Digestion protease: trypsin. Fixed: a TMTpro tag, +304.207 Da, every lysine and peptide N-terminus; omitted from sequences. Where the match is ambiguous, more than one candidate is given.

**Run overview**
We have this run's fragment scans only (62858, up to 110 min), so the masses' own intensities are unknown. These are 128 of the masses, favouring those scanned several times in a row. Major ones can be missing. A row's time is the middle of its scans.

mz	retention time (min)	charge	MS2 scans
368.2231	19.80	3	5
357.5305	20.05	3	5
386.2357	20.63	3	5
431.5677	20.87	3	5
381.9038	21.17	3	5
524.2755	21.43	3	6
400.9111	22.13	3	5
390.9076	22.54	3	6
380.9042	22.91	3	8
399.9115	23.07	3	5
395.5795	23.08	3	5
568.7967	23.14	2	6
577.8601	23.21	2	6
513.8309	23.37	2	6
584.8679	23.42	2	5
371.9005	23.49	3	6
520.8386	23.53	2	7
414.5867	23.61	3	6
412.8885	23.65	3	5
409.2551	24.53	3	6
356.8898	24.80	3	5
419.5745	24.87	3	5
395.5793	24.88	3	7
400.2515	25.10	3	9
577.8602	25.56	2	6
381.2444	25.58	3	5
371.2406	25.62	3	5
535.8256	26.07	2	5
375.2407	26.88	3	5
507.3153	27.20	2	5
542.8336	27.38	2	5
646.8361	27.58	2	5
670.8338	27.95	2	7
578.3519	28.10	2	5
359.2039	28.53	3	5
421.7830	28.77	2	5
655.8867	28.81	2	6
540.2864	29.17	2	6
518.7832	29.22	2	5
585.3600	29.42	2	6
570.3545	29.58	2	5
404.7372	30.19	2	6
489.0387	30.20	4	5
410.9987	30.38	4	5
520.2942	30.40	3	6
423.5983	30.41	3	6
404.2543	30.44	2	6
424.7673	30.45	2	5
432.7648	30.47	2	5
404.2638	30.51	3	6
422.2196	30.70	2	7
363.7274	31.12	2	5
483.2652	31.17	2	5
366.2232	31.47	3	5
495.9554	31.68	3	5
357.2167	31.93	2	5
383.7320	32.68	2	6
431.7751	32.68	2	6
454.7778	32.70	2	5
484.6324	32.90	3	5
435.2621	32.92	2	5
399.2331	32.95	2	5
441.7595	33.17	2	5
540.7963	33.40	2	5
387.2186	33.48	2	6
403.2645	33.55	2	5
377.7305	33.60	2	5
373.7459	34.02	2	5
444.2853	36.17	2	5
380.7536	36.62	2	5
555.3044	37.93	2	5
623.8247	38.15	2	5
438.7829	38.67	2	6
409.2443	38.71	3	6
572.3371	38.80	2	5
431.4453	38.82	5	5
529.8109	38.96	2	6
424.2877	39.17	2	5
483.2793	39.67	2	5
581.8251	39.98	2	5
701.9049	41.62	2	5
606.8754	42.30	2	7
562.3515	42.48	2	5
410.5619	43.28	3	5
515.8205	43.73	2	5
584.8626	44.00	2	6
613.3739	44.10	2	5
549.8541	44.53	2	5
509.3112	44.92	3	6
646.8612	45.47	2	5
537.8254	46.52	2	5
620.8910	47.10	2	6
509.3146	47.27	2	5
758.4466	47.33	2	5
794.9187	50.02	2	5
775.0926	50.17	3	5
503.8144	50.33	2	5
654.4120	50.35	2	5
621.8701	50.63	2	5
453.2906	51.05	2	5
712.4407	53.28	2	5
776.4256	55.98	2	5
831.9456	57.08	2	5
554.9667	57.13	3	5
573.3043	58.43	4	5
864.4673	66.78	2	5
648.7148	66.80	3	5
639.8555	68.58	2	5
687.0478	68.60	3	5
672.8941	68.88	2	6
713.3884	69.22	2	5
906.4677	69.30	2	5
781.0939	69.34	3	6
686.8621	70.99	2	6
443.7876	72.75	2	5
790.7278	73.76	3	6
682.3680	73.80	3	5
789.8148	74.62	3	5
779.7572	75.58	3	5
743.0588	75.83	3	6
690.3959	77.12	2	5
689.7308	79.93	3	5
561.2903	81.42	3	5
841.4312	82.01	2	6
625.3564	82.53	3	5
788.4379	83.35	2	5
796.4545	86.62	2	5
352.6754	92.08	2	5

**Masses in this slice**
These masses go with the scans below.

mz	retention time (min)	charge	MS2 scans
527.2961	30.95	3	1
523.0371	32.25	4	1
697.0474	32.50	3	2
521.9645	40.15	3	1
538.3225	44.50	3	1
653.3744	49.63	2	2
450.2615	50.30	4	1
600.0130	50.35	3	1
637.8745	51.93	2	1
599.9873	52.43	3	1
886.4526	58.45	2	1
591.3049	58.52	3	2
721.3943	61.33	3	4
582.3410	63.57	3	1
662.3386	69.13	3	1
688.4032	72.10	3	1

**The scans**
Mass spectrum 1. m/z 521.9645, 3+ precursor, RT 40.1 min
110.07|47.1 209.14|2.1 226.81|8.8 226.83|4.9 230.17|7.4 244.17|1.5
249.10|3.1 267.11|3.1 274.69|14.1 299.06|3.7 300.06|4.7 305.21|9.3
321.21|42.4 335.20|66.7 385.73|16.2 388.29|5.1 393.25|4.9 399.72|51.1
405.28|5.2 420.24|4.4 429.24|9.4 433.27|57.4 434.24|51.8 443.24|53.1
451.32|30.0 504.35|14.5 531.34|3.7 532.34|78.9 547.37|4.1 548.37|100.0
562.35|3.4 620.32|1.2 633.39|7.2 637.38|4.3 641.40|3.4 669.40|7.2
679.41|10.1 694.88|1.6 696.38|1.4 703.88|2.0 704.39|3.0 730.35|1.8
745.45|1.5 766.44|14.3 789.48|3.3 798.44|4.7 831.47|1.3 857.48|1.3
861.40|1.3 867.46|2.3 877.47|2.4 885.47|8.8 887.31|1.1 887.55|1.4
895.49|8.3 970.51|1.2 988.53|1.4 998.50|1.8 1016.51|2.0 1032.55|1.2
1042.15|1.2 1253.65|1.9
Ions assigned: 548.37 -> y2 | 532.34 -> b2 | 335.20 -> b3²⁺ | 433.27 -> b1 | 443.24 -> b5²⁺ | 434.24 -> b5-H2O²⁺ | 399.72 -> b4²⁺ | 110.07 -> Imm-H | 451.32 -> y1 | 504.35 -> a2 | 766.44 -> y4 | 274.69 -> y2²⁺ | 679.41 -> y3 | 305.21 -> cleaved tag | 885.47 -> b5 | 895.49 -> y5 | 669.40 -> b3 | 405.28 -> a1 | 798.44 -> b4 | 641.40 -> a3 | 267.11 -> internal-HE | 249.10 -> internal-HE-H2O | 877.47 -> y5-H2O | 867.46 -> b5-H2O | 1016.51 -> b6 | 998.50 -> b6-H2O | 857.48 -> a5 | 1032.55 -> y6
Assignment: QVHESMPK (0.99)

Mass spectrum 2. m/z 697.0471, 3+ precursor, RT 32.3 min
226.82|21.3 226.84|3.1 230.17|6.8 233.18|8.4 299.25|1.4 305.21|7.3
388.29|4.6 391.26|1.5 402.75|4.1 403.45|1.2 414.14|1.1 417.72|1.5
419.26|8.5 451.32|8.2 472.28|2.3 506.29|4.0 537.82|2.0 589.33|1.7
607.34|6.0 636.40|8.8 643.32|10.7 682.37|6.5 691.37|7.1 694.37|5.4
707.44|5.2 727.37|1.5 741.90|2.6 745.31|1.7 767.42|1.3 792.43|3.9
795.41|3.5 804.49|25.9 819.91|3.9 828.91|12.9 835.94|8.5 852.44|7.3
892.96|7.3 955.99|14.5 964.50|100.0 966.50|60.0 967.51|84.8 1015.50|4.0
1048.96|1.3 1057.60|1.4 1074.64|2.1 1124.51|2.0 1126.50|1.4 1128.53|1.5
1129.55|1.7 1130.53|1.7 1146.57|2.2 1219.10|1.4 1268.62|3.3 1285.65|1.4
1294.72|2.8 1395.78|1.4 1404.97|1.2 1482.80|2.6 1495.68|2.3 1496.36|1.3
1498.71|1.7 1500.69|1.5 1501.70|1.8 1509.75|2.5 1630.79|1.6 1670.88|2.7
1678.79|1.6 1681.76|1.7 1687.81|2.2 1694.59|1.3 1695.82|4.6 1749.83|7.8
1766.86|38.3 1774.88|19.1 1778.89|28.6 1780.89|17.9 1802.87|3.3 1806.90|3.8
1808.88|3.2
Ions assigned: 804.49 -> y5 | 643.32 -> b9²⁺ | 636.40 -> y3 | 835.94 -> y13²⁺ | 419.26 -> b1 | 451.32 -> y1 | 305.21 -> cleaved tag | 852.44 -> b6 | 691.37 -> p-NH3³⁺ | 607.34 -> b3 | 694.37 -> b4 | 707.44 -> y4 | 402.75 -> y5²⁺ | 1015.50 -> b7 | 506.29 -> b2 | 819.91 -> b13²⁺ | 792.43 -> y12²⁺ | 795.41 -> b5 | 1268.62 -> b9-NH3 | 1294.72 -> y9 | 1670.88 -> y13 | 1482.80 -> y11 | 741.90 -> y11²⁺ | 472.28 -> y6-NH3²⁺ | 1074.64 -> y7 | 537.82 -> y7²⁺ | 589.33 -> b3-H2O | 1129.55 -> b8 | 391.26 -> a1 | 727.37 -> b11²⁺ | 1285.65 -> b9 | 1057.60 -> y7-NH3 | 1395.78 -> y10 | 767.42 -> a5
Assignment: NSTSTGYNRPAGQK (0.99)

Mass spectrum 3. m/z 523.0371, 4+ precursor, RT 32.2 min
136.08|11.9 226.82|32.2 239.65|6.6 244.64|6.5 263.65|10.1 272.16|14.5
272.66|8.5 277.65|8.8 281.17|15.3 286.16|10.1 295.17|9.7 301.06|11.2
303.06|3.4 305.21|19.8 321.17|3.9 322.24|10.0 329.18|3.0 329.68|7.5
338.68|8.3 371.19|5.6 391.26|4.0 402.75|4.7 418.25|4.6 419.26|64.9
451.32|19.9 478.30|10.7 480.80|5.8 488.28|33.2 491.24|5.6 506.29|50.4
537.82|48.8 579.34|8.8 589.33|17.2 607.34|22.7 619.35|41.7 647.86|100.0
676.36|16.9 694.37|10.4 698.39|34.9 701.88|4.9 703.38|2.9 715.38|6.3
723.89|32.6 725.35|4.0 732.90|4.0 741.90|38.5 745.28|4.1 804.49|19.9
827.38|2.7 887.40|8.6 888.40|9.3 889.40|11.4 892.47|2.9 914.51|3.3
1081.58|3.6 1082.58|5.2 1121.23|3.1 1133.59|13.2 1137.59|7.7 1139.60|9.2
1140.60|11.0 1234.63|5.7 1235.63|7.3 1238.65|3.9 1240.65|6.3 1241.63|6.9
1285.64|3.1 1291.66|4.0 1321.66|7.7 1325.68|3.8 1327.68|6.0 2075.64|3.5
The same neutral mass as scan 2, at another charge and at about the same time. Shared peaks include scan 2's b3, b4, b9, y1, y5, y5²⁺, y7²⁺ and y11²⁺.
Ions assigned: 647.86 -> y9²⁺ | 419.26 -> b1 | 506.29 -> b2 | 537.82 -> y7²⁺ | 619.35 -> y8²⁺ | 741.90 -> y11²⁺ | 698.39 -> y10²⁺ | 488.28 -> b2-H2O | 607.34 -> b3 | 451.32 -> y1 | 804.49 -> y5 | 305.21 -> cleaved tag | 589.33 -> b3-H2O | 676.36 -> b4-H2O | 136.08 -> Imm-Y | 478.30 -> a2 | 694.37 -> b4 | 579.34 -> a3 | 480.80 -> y6²⁺ | 491.24 -> internal-GYNR | 402.75 -> y5²⁺ | 391.26 -> a1 | 732.90 -> y11-H2O²⁺ | 1285.64 -> b9
Assignment: NSTSTGYNRPAGQK (0.99)

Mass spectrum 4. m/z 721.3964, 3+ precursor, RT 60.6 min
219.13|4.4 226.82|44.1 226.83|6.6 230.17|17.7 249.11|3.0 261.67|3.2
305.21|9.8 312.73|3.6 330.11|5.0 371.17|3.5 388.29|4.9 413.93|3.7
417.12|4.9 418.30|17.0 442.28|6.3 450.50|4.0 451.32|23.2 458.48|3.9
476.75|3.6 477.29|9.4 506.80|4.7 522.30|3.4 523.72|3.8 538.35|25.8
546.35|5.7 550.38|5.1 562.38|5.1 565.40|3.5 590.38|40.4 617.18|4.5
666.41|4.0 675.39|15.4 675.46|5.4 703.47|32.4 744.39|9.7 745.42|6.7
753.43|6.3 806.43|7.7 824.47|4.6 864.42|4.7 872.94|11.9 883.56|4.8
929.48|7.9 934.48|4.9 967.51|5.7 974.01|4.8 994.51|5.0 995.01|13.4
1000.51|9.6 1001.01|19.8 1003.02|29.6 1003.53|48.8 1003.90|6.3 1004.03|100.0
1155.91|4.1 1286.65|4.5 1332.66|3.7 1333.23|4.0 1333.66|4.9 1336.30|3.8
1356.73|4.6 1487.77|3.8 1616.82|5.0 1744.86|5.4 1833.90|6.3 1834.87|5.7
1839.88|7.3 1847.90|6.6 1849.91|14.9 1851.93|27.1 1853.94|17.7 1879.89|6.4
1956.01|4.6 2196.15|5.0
Ions assigned: 590.38 -> y2-NH3 | 703.47 -> y3-NH3 | 418.30 -> b1 | 675.39 -> b3 | 872.94 -> y11²⁺ | 305.21 -> cleaved tag | 744.39 -> y9²⁺ | 806.43 -> b4 | 442.28 -> y4²⁺ | 546.35 -> b2 | 1744.86 -> y11 | 994.51 -> b11²⁺ | 1616.82 -> y10 | 934.48 -> b5 | 883.56 -> y4 | 506.80 -> y5²⁺ | 864.42 -> y11-NH3²⁺ | 1356.73 -> y8 | 1487.77 -> y9
Assignment: LQEMQSEEYLKR (0.99)

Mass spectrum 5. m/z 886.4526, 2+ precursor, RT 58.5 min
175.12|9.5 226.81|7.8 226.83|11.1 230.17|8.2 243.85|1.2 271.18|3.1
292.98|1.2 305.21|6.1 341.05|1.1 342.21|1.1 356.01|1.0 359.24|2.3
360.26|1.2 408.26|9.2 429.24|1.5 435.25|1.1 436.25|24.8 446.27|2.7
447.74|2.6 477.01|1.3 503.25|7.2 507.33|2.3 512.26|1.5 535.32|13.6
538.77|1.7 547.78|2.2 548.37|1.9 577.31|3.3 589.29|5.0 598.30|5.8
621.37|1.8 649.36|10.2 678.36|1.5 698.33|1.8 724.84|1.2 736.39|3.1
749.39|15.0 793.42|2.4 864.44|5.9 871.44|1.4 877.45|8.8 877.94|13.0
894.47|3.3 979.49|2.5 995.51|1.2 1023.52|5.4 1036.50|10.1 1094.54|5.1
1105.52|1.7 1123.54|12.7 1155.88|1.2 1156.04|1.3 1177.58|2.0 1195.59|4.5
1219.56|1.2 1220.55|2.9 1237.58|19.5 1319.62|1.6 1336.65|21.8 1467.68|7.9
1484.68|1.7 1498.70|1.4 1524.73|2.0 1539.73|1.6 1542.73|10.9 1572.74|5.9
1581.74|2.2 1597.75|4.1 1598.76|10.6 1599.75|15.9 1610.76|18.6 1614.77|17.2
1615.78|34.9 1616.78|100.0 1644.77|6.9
Ions assigned: 436.25 -> b1 | 1336.65 -> y13 | 1237.58 -> y12 | 749.39 -> y7 | 535.32 -> b2 | 877.94 -> p-NH3²⁺ | 1123.54 -> y11 | 649.36 -> b3 | 1036.50 -> y10 | 175.12 -> y1 | 408.26 -> a1 | 877.45 -> p-H2O²⁺ | 1467.68 -> b12-NH3 | 305.21 -> cleaved tag | 1023.52 -> b7 | 1094.54 -> b8 | 1195.59 -> b9 | 577.31 -> y5 | 894.47 -> b6 | 736.39 -> b4 | 271.18 -> y2-NH3 | 1220.55 -> y12-NH3 | 446.27 -> y4 | 979.49 -> y9 | 793.42 -> b5 | 507.33 -> a2 | 359.24 -> y3 | 1177.58 -> b9-H2O | 621.37 -> a3 | 1105.52 -> y11-H2O | 1319.62 -> y13-NH3 | 429.24 -> y4-NH3 | 678.36 -> y6 | 1219.56 -> y12-H2O | 995.51 -> a7 | 342.21 -> y3-NH3
Assignment: MVNSGTEATMSAIR (0.99)

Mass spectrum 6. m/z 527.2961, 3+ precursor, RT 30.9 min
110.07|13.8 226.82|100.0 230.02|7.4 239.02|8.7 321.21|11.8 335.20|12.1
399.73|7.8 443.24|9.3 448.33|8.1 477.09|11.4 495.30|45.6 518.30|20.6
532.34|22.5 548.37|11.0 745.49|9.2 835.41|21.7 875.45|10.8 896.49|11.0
Relative to scan 1, this peptide measures about 15.99 Da heavier. Recurring here: scan 1's b2, b3²⁺, b4²⁺, b5²⁺ and y2.
Ions assigned: 532.34 -> b2 | 110.07 -> Imm-H | 335.20 -> b3²⁺ | 548.37 -> y2 | 443.24 -> b5²⁺ | 399.73 -> b4²⁺
Assignment: QVHESM[Oxidation]PK (0.99)

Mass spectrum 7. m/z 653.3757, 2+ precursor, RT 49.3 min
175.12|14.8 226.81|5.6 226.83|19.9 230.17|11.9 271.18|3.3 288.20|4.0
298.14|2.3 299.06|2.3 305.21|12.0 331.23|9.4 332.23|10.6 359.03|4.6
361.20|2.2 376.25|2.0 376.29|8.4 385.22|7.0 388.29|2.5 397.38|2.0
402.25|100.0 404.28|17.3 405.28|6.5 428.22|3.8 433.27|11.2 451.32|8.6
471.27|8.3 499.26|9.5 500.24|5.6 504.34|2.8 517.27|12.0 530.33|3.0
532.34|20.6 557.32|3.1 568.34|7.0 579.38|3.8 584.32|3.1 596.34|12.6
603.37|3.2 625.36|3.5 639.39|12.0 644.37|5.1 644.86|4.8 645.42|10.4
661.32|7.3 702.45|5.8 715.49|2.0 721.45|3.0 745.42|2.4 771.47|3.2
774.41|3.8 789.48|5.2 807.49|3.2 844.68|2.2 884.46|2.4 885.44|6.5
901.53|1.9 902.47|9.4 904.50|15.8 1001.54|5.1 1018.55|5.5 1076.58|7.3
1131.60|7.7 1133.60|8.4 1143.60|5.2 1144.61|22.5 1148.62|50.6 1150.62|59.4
Ions assigned: 402.25 -> y3 | 532.34 -> b2 | 404.28 -> b1 | 904.50 -> b6 | 175.12 -> y1 | 305.21 -> cleaved tag | 517.27 -> y4 | 645.42 -> b3 | 499.26 -> y4-H2O | 902.47 -> y8 | 376.29 -> a1 | 661.32 -> y6 | 385.22 -> y3-NH3 | 885.44 -> y8-NH3 | 702.45 -> b4 | 500.24 -> y4-NH3 | 1018.55 -> b7 | 789.48 -> b5 | 644.37 -> p-H2O²⁺ | 644.86 -> p-NH3²⁺ | 288.20 -> y2 | 774.41 -> y7 | 271.18 -> y2-NH3 | 771.47 -> b5-H2O | 504.34 -> a2 | 884.46 -> y8-H2O
Assignment: VQIGSN[Deamidated]NIR (0.99)

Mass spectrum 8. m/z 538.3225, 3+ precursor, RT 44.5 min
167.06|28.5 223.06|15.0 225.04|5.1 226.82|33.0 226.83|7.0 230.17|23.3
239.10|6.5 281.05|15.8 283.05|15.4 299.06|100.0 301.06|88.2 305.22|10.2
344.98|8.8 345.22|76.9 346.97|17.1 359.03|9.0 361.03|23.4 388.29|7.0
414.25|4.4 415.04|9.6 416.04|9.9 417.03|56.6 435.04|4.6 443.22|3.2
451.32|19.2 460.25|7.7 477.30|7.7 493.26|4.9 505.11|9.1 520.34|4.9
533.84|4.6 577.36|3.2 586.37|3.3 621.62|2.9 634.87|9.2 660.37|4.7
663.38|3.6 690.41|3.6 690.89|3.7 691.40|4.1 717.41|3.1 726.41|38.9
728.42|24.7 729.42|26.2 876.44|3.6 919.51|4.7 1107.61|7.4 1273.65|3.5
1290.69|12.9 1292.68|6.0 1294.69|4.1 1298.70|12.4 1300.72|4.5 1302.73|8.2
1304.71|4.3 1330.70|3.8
Ions assigned: 345.22 -> y3 | 305.22 -> cleaved tag | 634.87 -> b6²⁺ | 477.30 -> b3²⁺ | 460.25 -> y4 | 660.37 -> y6 | 533.84 -> b4²⁺ | 876.44 -> y8 | 663.38 -> b7²⁺ | 577.36 -> b5²⁺ | 443.22 -> y4-NH3
Assignment: KSELSN[Deamidated]GIR (0.75); alternatively something else (0.25)

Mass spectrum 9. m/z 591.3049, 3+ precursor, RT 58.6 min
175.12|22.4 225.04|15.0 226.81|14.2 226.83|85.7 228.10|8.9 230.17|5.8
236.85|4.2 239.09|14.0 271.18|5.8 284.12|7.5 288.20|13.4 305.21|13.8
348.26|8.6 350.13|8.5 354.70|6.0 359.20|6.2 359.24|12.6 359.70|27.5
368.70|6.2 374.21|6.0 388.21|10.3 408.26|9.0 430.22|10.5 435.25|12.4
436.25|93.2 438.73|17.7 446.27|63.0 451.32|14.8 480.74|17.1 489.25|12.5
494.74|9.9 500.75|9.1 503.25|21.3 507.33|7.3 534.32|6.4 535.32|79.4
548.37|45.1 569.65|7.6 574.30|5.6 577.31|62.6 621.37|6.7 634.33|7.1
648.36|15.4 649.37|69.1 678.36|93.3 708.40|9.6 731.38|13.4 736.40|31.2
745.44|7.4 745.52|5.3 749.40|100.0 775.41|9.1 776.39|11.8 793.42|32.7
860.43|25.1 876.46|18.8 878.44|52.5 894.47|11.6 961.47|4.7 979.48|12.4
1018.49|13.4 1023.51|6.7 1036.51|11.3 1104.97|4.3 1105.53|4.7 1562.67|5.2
The same neutral mass as scan 5, at another charge and at about the same time. Recurring here: that scan's y1, y3, y4, y5, y6, y7, y9 and y10.
Ions assigned: 749.40 -> y7 | 678.36 -> y6 | 436.25 -> b1 | 535.32 -> b2 | 649.37 -> b3 | 446.27 -> y4 | 577.31 -> y5 | 878.44 -> y8 | 793.42 -> b5 | 736.40 -> b4 | 860.43 -> y8-H2O | 175.12 -> y1 | 876.46 -> b6-H2O | 305.21 -> cleaved tag | 1018.49 -> y10-H2O | 731.38 -> y7-H2O | 288.20 -> y2 | 359.24 -> y3 | 979.48 -> y9 | 776.39 -> b5-NH3 | 894.47 -> b6 | 1036.51 -> y10 | 708.40 -> a4 | 775.41 -> b5-H2O | 408.26 -> a1 | 507.33 -> a2 | 621.37 -> a3 | 1023.51 -> b7 | 271.18 -> y2-NH3 | 1105.53 -> y11-H2O | 961.47 -> y9-H2O
Assignment: MVNSGTEATMSAIR (0.99)

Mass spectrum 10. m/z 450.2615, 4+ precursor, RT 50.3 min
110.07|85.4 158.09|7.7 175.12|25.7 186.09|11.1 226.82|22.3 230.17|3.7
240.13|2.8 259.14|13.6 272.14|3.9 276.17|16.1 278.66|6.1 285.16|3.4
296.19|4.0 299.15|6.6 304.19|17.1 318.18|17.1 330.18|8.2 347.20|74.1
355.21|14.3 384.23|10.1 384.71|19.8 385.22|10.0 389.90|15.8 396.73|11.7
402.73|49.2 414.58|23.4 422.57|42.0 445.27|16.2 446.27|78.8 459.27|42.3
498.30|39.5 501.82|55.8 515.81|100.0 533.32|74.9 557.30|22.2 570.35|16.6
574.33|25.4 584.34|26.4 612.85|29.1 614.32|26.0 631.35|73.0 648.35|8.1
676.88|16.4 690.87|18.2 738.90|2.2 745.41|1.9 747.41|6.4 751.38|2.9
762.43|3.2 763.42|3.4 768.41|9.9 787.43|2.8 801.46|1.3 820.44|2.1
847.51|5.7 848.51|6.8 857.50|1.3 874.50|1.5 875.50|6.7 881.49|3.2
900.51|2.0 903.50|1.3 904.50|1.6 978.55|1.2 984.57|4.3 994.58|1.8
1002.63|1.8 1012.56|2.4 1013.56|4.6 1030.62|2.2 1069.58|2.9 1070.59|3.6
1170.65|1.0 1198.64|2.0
Ions assigned: 515.81 -> b6²⁺ | 110.07 -> Imm-H | 446.27 -> y4 | 533.32 -> b2 | 347.20 -> y3 | 631.35 -> y6 | 402.73 -> b4²⁺ | 459.27 -> b5²⁺ | 422.57 -> y11³⁺ | 498.30 -> internal-DRLI | 612.85 -> b8²⁺ | 584.34 -> b7²⁺ | 614.32 -> y6-NH3 | 175.12 -> y1 | 574.33 -> y5 | 557.30 -> y5-NH3 | 384.71 -> y7²⁺ | 690.87 -> y12²⁺ | 676.88 -> b9²⁺ | 276.17 -> y2 | 389.90 -> b7³⁺ | 259.14 -> y2-NH3 | 186.09 -> internal-GQ | 384.23 -> y10³⁺ | 385.22 -> internal-DRL | 768.41 -> y7 | 330.18 -> y3-NH3 | 648.35 -> b3 | 158.09 -> y1-NH3 | 278.66 -> y5-H2O²⁺ | 272.14 -> internal-DR | 285.16 -> internal-GQV | 881.49 -> y8 | 751.38 -> y7-NH3 | 787.43 -> b4-NH3 | 1030.62 -> b6 | 900.51 -> b5-NH3 | 994.58 -> y9 | 1002.63 -> a6
Assignment: IDDRLIHGQVATR (0.99)

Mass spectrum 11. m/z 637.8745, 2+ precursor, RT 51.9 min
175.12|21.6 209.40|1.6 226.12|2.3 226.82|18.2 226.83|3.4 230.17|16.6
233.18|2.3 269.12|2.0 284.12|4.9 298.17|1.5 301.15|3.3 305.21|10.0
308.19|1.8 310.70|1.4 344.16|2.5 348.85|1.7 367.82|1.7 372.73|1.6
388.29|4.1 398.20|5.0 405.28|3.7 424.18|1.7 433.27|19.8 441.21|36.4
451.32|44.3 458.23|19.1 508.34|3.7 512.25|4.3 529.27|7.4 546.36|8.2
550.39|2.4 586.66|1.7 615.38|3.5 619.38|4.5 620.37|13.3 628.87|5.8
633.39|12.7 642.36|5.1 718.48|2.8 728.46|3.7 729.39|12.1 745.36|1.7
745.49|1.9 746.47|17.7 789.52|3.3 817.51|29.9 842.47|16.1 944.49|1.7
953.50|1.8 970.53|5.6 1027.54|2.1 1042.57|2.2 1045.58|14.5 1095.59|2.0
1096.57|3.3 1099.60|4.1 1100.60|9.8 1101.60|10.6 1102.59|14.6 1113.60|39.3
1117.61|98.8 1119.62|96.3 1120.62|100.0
Ions assigned: 441.21 -> y4-NH3 | 817.51 -> b5 | 175.12 -> y1 | 433.27 -> b1 | 458.23 -> y4 | 746.47 -> b4 | 842.47 -> y8 | 633.39 -> b3 | 729.39 -> y7 | 305.21 -> cleaved tag | 546.36 -> b2 | 529.27 -> y5 | 628.87 -> p-H2O²⁺ | 642.36 -> y6 | 284.12 -> internal-PGE | 512.25 -> y5-NH3 | 728.46 -> b4-H2O | 405.28 -> a1 | 615.38 -> b3-H2O | 789.52 -> a5 | 718.48 -> a4 | 344.16 -> y3-NH3 | 226.12 -> internal-APG
Assignment: QLSLAPGER (0.99)

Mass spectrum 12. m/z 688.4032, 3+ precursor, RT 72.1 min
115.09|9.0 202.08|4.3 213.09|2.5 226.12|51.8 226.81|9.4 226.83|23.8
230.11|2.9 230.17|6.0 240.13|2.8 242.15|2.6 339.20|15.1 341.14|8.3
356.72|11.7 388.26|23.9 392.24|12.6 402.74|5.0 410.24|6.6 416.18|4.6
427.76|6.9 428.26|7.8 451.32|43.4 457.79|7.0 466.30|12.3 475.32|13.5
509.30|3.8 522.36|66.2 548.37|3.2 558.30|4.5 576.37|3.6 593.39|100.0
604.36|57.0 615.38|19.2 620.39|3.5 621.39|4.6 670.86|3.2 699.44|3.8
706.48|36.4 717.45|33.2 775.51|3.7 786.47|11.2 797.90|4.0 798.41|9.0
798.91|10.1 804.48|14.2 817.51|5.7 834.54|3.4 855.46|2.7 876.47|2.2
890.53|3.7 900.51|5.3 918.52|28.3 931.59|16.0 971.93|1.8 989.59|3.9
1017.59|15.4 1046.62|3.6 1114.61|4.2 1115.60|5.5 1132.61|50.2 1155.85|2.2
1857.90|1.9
Ions assigned: 593.39 -> y3 | 522.36 -> y2 | 604.36 -> b3 | 226.12 -> internal-PQ | 1132.61 -> b8 | 451.32 -> y1 | 706.48 -> y4 | 717.45 -> b4 | 918.52 -> b6 | 931.59 -> y6 | 1017.59 -> b7 | 339.20 -> internal-PQI | 804.48 -> b5 | 475.32 -> b2 | 466.30 -> y6²⁺ | 786.47 -> b5-H2O | 341.14 -> internal-DPQ | 457.79 -> y6-NH3²⁺ | 410.24 -> internal-PQIA | 817.51 -> y5-NH3 | 900.51 -> b6-H2O | 416.18 -> internal-SNVD | 202.08 -> internal-SN | 1114.61 -> b8-H2O | 989.59 -> a7 | 699.44 -> b4-H2O | 890.53 -> a6 | 1046.62 -> y7 | 576.37 -> a3 | 834.54 -> y5 | 242.15 -> internal-QI | 213.09 -> internal-DP
Assignment: GLEISNVDPQIAAK (0.99)

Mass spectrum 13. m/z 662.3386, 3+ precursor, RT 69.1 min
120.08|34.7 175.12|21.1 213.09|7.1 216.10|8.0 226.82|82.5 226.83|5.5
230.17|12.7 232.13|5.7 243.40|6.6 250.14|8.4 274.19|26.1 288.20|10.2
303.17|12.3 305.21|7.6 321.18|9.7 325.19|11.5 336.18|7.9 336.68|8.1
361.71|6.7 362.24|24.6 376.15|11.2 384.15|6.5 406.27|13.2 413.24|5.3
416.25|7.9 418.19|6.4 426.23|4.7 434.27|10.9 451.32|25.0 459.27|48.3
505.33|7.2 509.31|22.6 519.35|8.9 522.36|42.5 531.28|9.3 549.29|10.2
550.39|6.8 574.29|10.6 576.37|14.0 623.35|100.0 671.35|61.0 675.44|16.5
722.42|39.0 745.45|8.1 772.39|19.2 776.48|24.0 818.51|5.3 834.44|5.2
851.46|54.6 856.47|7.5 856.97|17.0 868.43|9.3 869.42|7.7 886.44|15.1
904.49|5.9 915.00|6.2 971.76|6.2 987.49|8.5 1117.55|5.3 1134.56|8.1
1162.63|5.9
Ions assigned: 623.35 -> b3 | 671.35 -> y6 | 851.46 -> b5 | 459.27 -> y4 | 722.42 -> b4 | 120.08 -> Imm-F | 362.24 -> b1 | 509.31 -> b2 | 175.12 -> y1 | 772.39 -> y7 | 886.44 -> y8 | 574.29 -> y5 | 288.20 -> y2 | 868.43 -> y8-H2O | 987.49 -> y9 | 1134.56 -> y10 | 216.10 -> internal-TN | 336.18 -> y6²⁺ | 869.42 -> y8-NH3 | 305.21 -> cleaved tag | 213.09 -> internal-PD | 384.15 -> internal-PDGN
Assignment: GFNVEFTNTPDGNIR (0.99)

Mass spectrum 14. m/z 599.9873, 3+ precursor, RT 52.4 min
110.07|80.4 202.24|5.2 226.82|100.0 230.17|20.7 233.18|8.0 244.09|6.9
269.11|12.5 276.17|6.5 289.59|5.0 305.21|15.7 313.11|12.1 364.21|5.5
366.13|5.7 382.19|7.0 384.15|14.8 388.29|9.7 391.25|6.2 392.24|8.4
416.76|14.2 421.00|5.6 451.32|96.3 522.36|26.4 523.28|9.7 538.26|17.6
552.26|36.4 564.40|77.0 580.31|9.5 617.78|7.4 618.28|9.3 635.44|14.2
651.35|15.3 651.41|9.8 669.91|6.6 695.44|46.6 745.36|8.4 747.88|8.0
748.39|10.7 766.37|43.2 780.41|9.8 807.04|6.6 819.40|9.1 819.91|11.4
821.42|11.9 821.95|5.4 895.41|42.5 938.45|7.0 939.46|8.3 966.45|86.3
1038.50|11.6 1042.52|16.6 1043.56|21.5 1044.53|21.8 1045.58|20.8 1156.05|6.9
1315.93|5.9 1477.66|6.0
Ions assigned: 451.32 -> y1 | 966.45 -> b7 | 110.07 -> Imm-H | 564.40 -> y2 | 695.44 -> y3 | 766.37 -> b5 | 895.41 -> b6 | 552.26 -> b8²⁺ | 305.21 -> cleaved tag | 651.35 -> b4 | 416.76 -> y4²⁺ | 269.11 -> internal-HM | 523.28 -> b2 | 580.31 -> b3 | 618.28 -> b9²⁺ 13C | 392.24 -> b1 | 939.46 -> a7 13C | 617.78 -> b9²⁺ | 382.19 -> internal-HMI | 938.45 -> a7 | 244.09 -> internal-GAD
Assignment: SMGADEAHMIK (0.99)

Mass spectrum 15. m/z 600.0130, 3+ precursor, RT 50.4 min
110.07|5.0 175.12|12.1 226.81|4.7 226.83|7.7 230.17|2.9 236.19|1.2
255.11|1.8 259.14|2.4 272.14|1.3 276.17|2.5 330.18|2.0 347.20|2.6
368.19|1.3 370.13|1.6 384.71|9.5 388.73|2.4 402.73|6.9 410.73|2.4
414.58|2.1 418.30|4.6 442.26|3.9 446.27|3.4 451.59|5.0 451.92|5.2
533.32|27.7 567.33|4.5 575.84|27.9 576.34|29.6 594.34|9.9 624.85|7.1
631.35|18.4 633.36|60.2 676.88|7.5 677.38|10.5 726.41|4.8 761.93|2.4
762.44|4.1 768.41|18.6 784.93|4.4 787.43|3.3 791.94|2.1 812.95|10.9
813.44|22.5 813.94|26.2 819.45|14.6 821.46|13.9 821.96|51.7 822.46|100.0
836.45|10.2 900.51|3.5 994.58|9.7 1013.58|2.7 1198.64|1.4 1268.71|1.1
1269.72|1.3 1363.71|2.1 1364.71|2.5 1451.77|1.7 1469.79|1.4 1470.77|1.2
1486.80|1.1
Same neutral mass as scan 10, at another charge and at about the same time. Recurring here: scan 10's y1, y2, y3, y4, y6, y7, y7²⁺ and y9.
Ions assigned: 633.36 -> y11²⁺ | 576.34 -> y10²⁺ 13C | 575.84 -> y10²⁺ | 533.32 -> b2 | 768.41 -> y7 | 631.35 -> y6 | 175.12 -> y1 | 677.38 -> b9²⁺ 13C | 594.34 -> p-NH3³⁺ | 994.58 -> y9 | 384.71 -> y7²⁺ | 676.88 -> b9²⁺ | 624.85 -> y11-NH3²⁺ | 402.73 -> b4²⁺ | 110.07 -> Imm-H | 726.41 -> b10²⁺ | 418.30 -> b1 | 567.33 -> y10-NH3²⁺ | 762.44 -> b11²⁺ 13C | 900.51 -> b5-NH3 | 446.27 -> y4 | 787.43 -> b4-NH3 | 347.20 -> y3 | 1364.71 -> y12-NH3 13C | 276.17 -> y2 | 259.14 -> y2-NH3 | 761.93 -> b11²⁺ | 1363.71 -> y12-NH3 | 330.18 -> y3-NH3 | 272.14 -> internal-DR
Assignment: IDDRLIHGQVATR (0.99)

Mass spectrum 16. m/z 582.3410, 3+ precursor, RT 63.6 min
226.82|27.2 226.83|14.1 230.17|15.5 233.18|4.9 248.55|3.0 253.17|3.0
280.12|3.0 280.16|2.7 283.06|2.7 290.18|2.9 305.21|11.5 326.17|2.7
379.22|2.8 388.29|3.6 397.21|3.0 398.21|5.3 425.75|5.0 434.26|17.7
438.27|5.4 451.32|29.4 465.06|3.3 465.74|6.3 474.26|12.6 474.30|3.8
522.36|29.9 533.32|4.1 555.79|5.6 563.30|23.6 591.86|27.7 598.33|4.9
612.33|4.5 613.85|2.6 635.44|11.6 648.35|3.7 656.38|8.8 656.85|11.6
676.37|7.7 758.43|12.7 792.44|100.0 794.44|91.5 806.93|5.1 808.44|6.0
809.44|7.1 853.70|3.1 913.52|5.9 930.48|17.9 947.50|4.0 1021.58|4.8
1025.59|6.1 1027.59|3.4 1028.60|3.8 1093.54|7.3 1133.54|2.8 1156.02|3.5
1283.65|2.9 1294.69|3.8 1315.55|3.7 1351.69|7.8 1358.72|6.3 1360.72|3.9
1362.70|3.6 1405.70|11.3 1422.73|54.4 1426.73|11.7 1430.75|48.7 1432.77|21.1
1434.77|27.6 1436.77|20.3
Ions assigned: 522.36 -> y2 | 451.32 -> y1 | 591.86 -> y7²⁺ | 563.30 -> b2 | 930.48 -> b5-NH3 | 434.26 -> b1 | 474.26 -> b5²⁺ | 635.44 -> y3 | 305.21 -> cleaved tag | 656.38 -> y8²⁺ | 676.37 -> b3 | 1093.54 -> b6-NH3 | 465.74 -> b5-NH3²⁺ | 913.52 -> y5 | 555.79 -> b6²⁺ | 612.33 -> b7²⁺ | 947.50 -> b5 | 1294.69 -> b8 | 253.17 -> y2-NH3²⁺
Assignment: EELRDYLAK (0.99)

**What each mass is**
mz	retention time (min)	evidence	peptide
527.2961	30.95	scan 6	QVHESM[Oxidation]PK
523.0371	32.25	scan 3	NSTSTGYNRPAGQK
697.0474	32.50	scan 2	NSTSTGYNRPAGQK
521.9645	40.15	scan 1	QVHESMPK
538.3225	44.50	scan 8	KSELSN[Deamidated]GIR (uncertain)
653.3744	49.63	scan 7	VQIGSN[Deamidated]NIR
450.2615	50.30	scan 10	IDDRLIHGQVATR
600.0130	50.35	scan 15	IDDRLIHGQVATR
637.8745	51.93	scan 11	QLSLAPGER
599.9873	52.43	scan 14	SMGADEAHMIK
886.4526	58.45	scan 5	MVNSGTEATMSAIR
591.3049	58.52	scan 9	MVNSGTEATMSAIR
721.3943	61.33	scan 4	LQEMQSEEYLKR
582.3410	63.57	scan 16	EELRDYLAK
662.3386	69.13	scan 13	GFNVEFTNTPDGNIR
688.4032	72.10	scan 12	GLEISNVDPQIAAK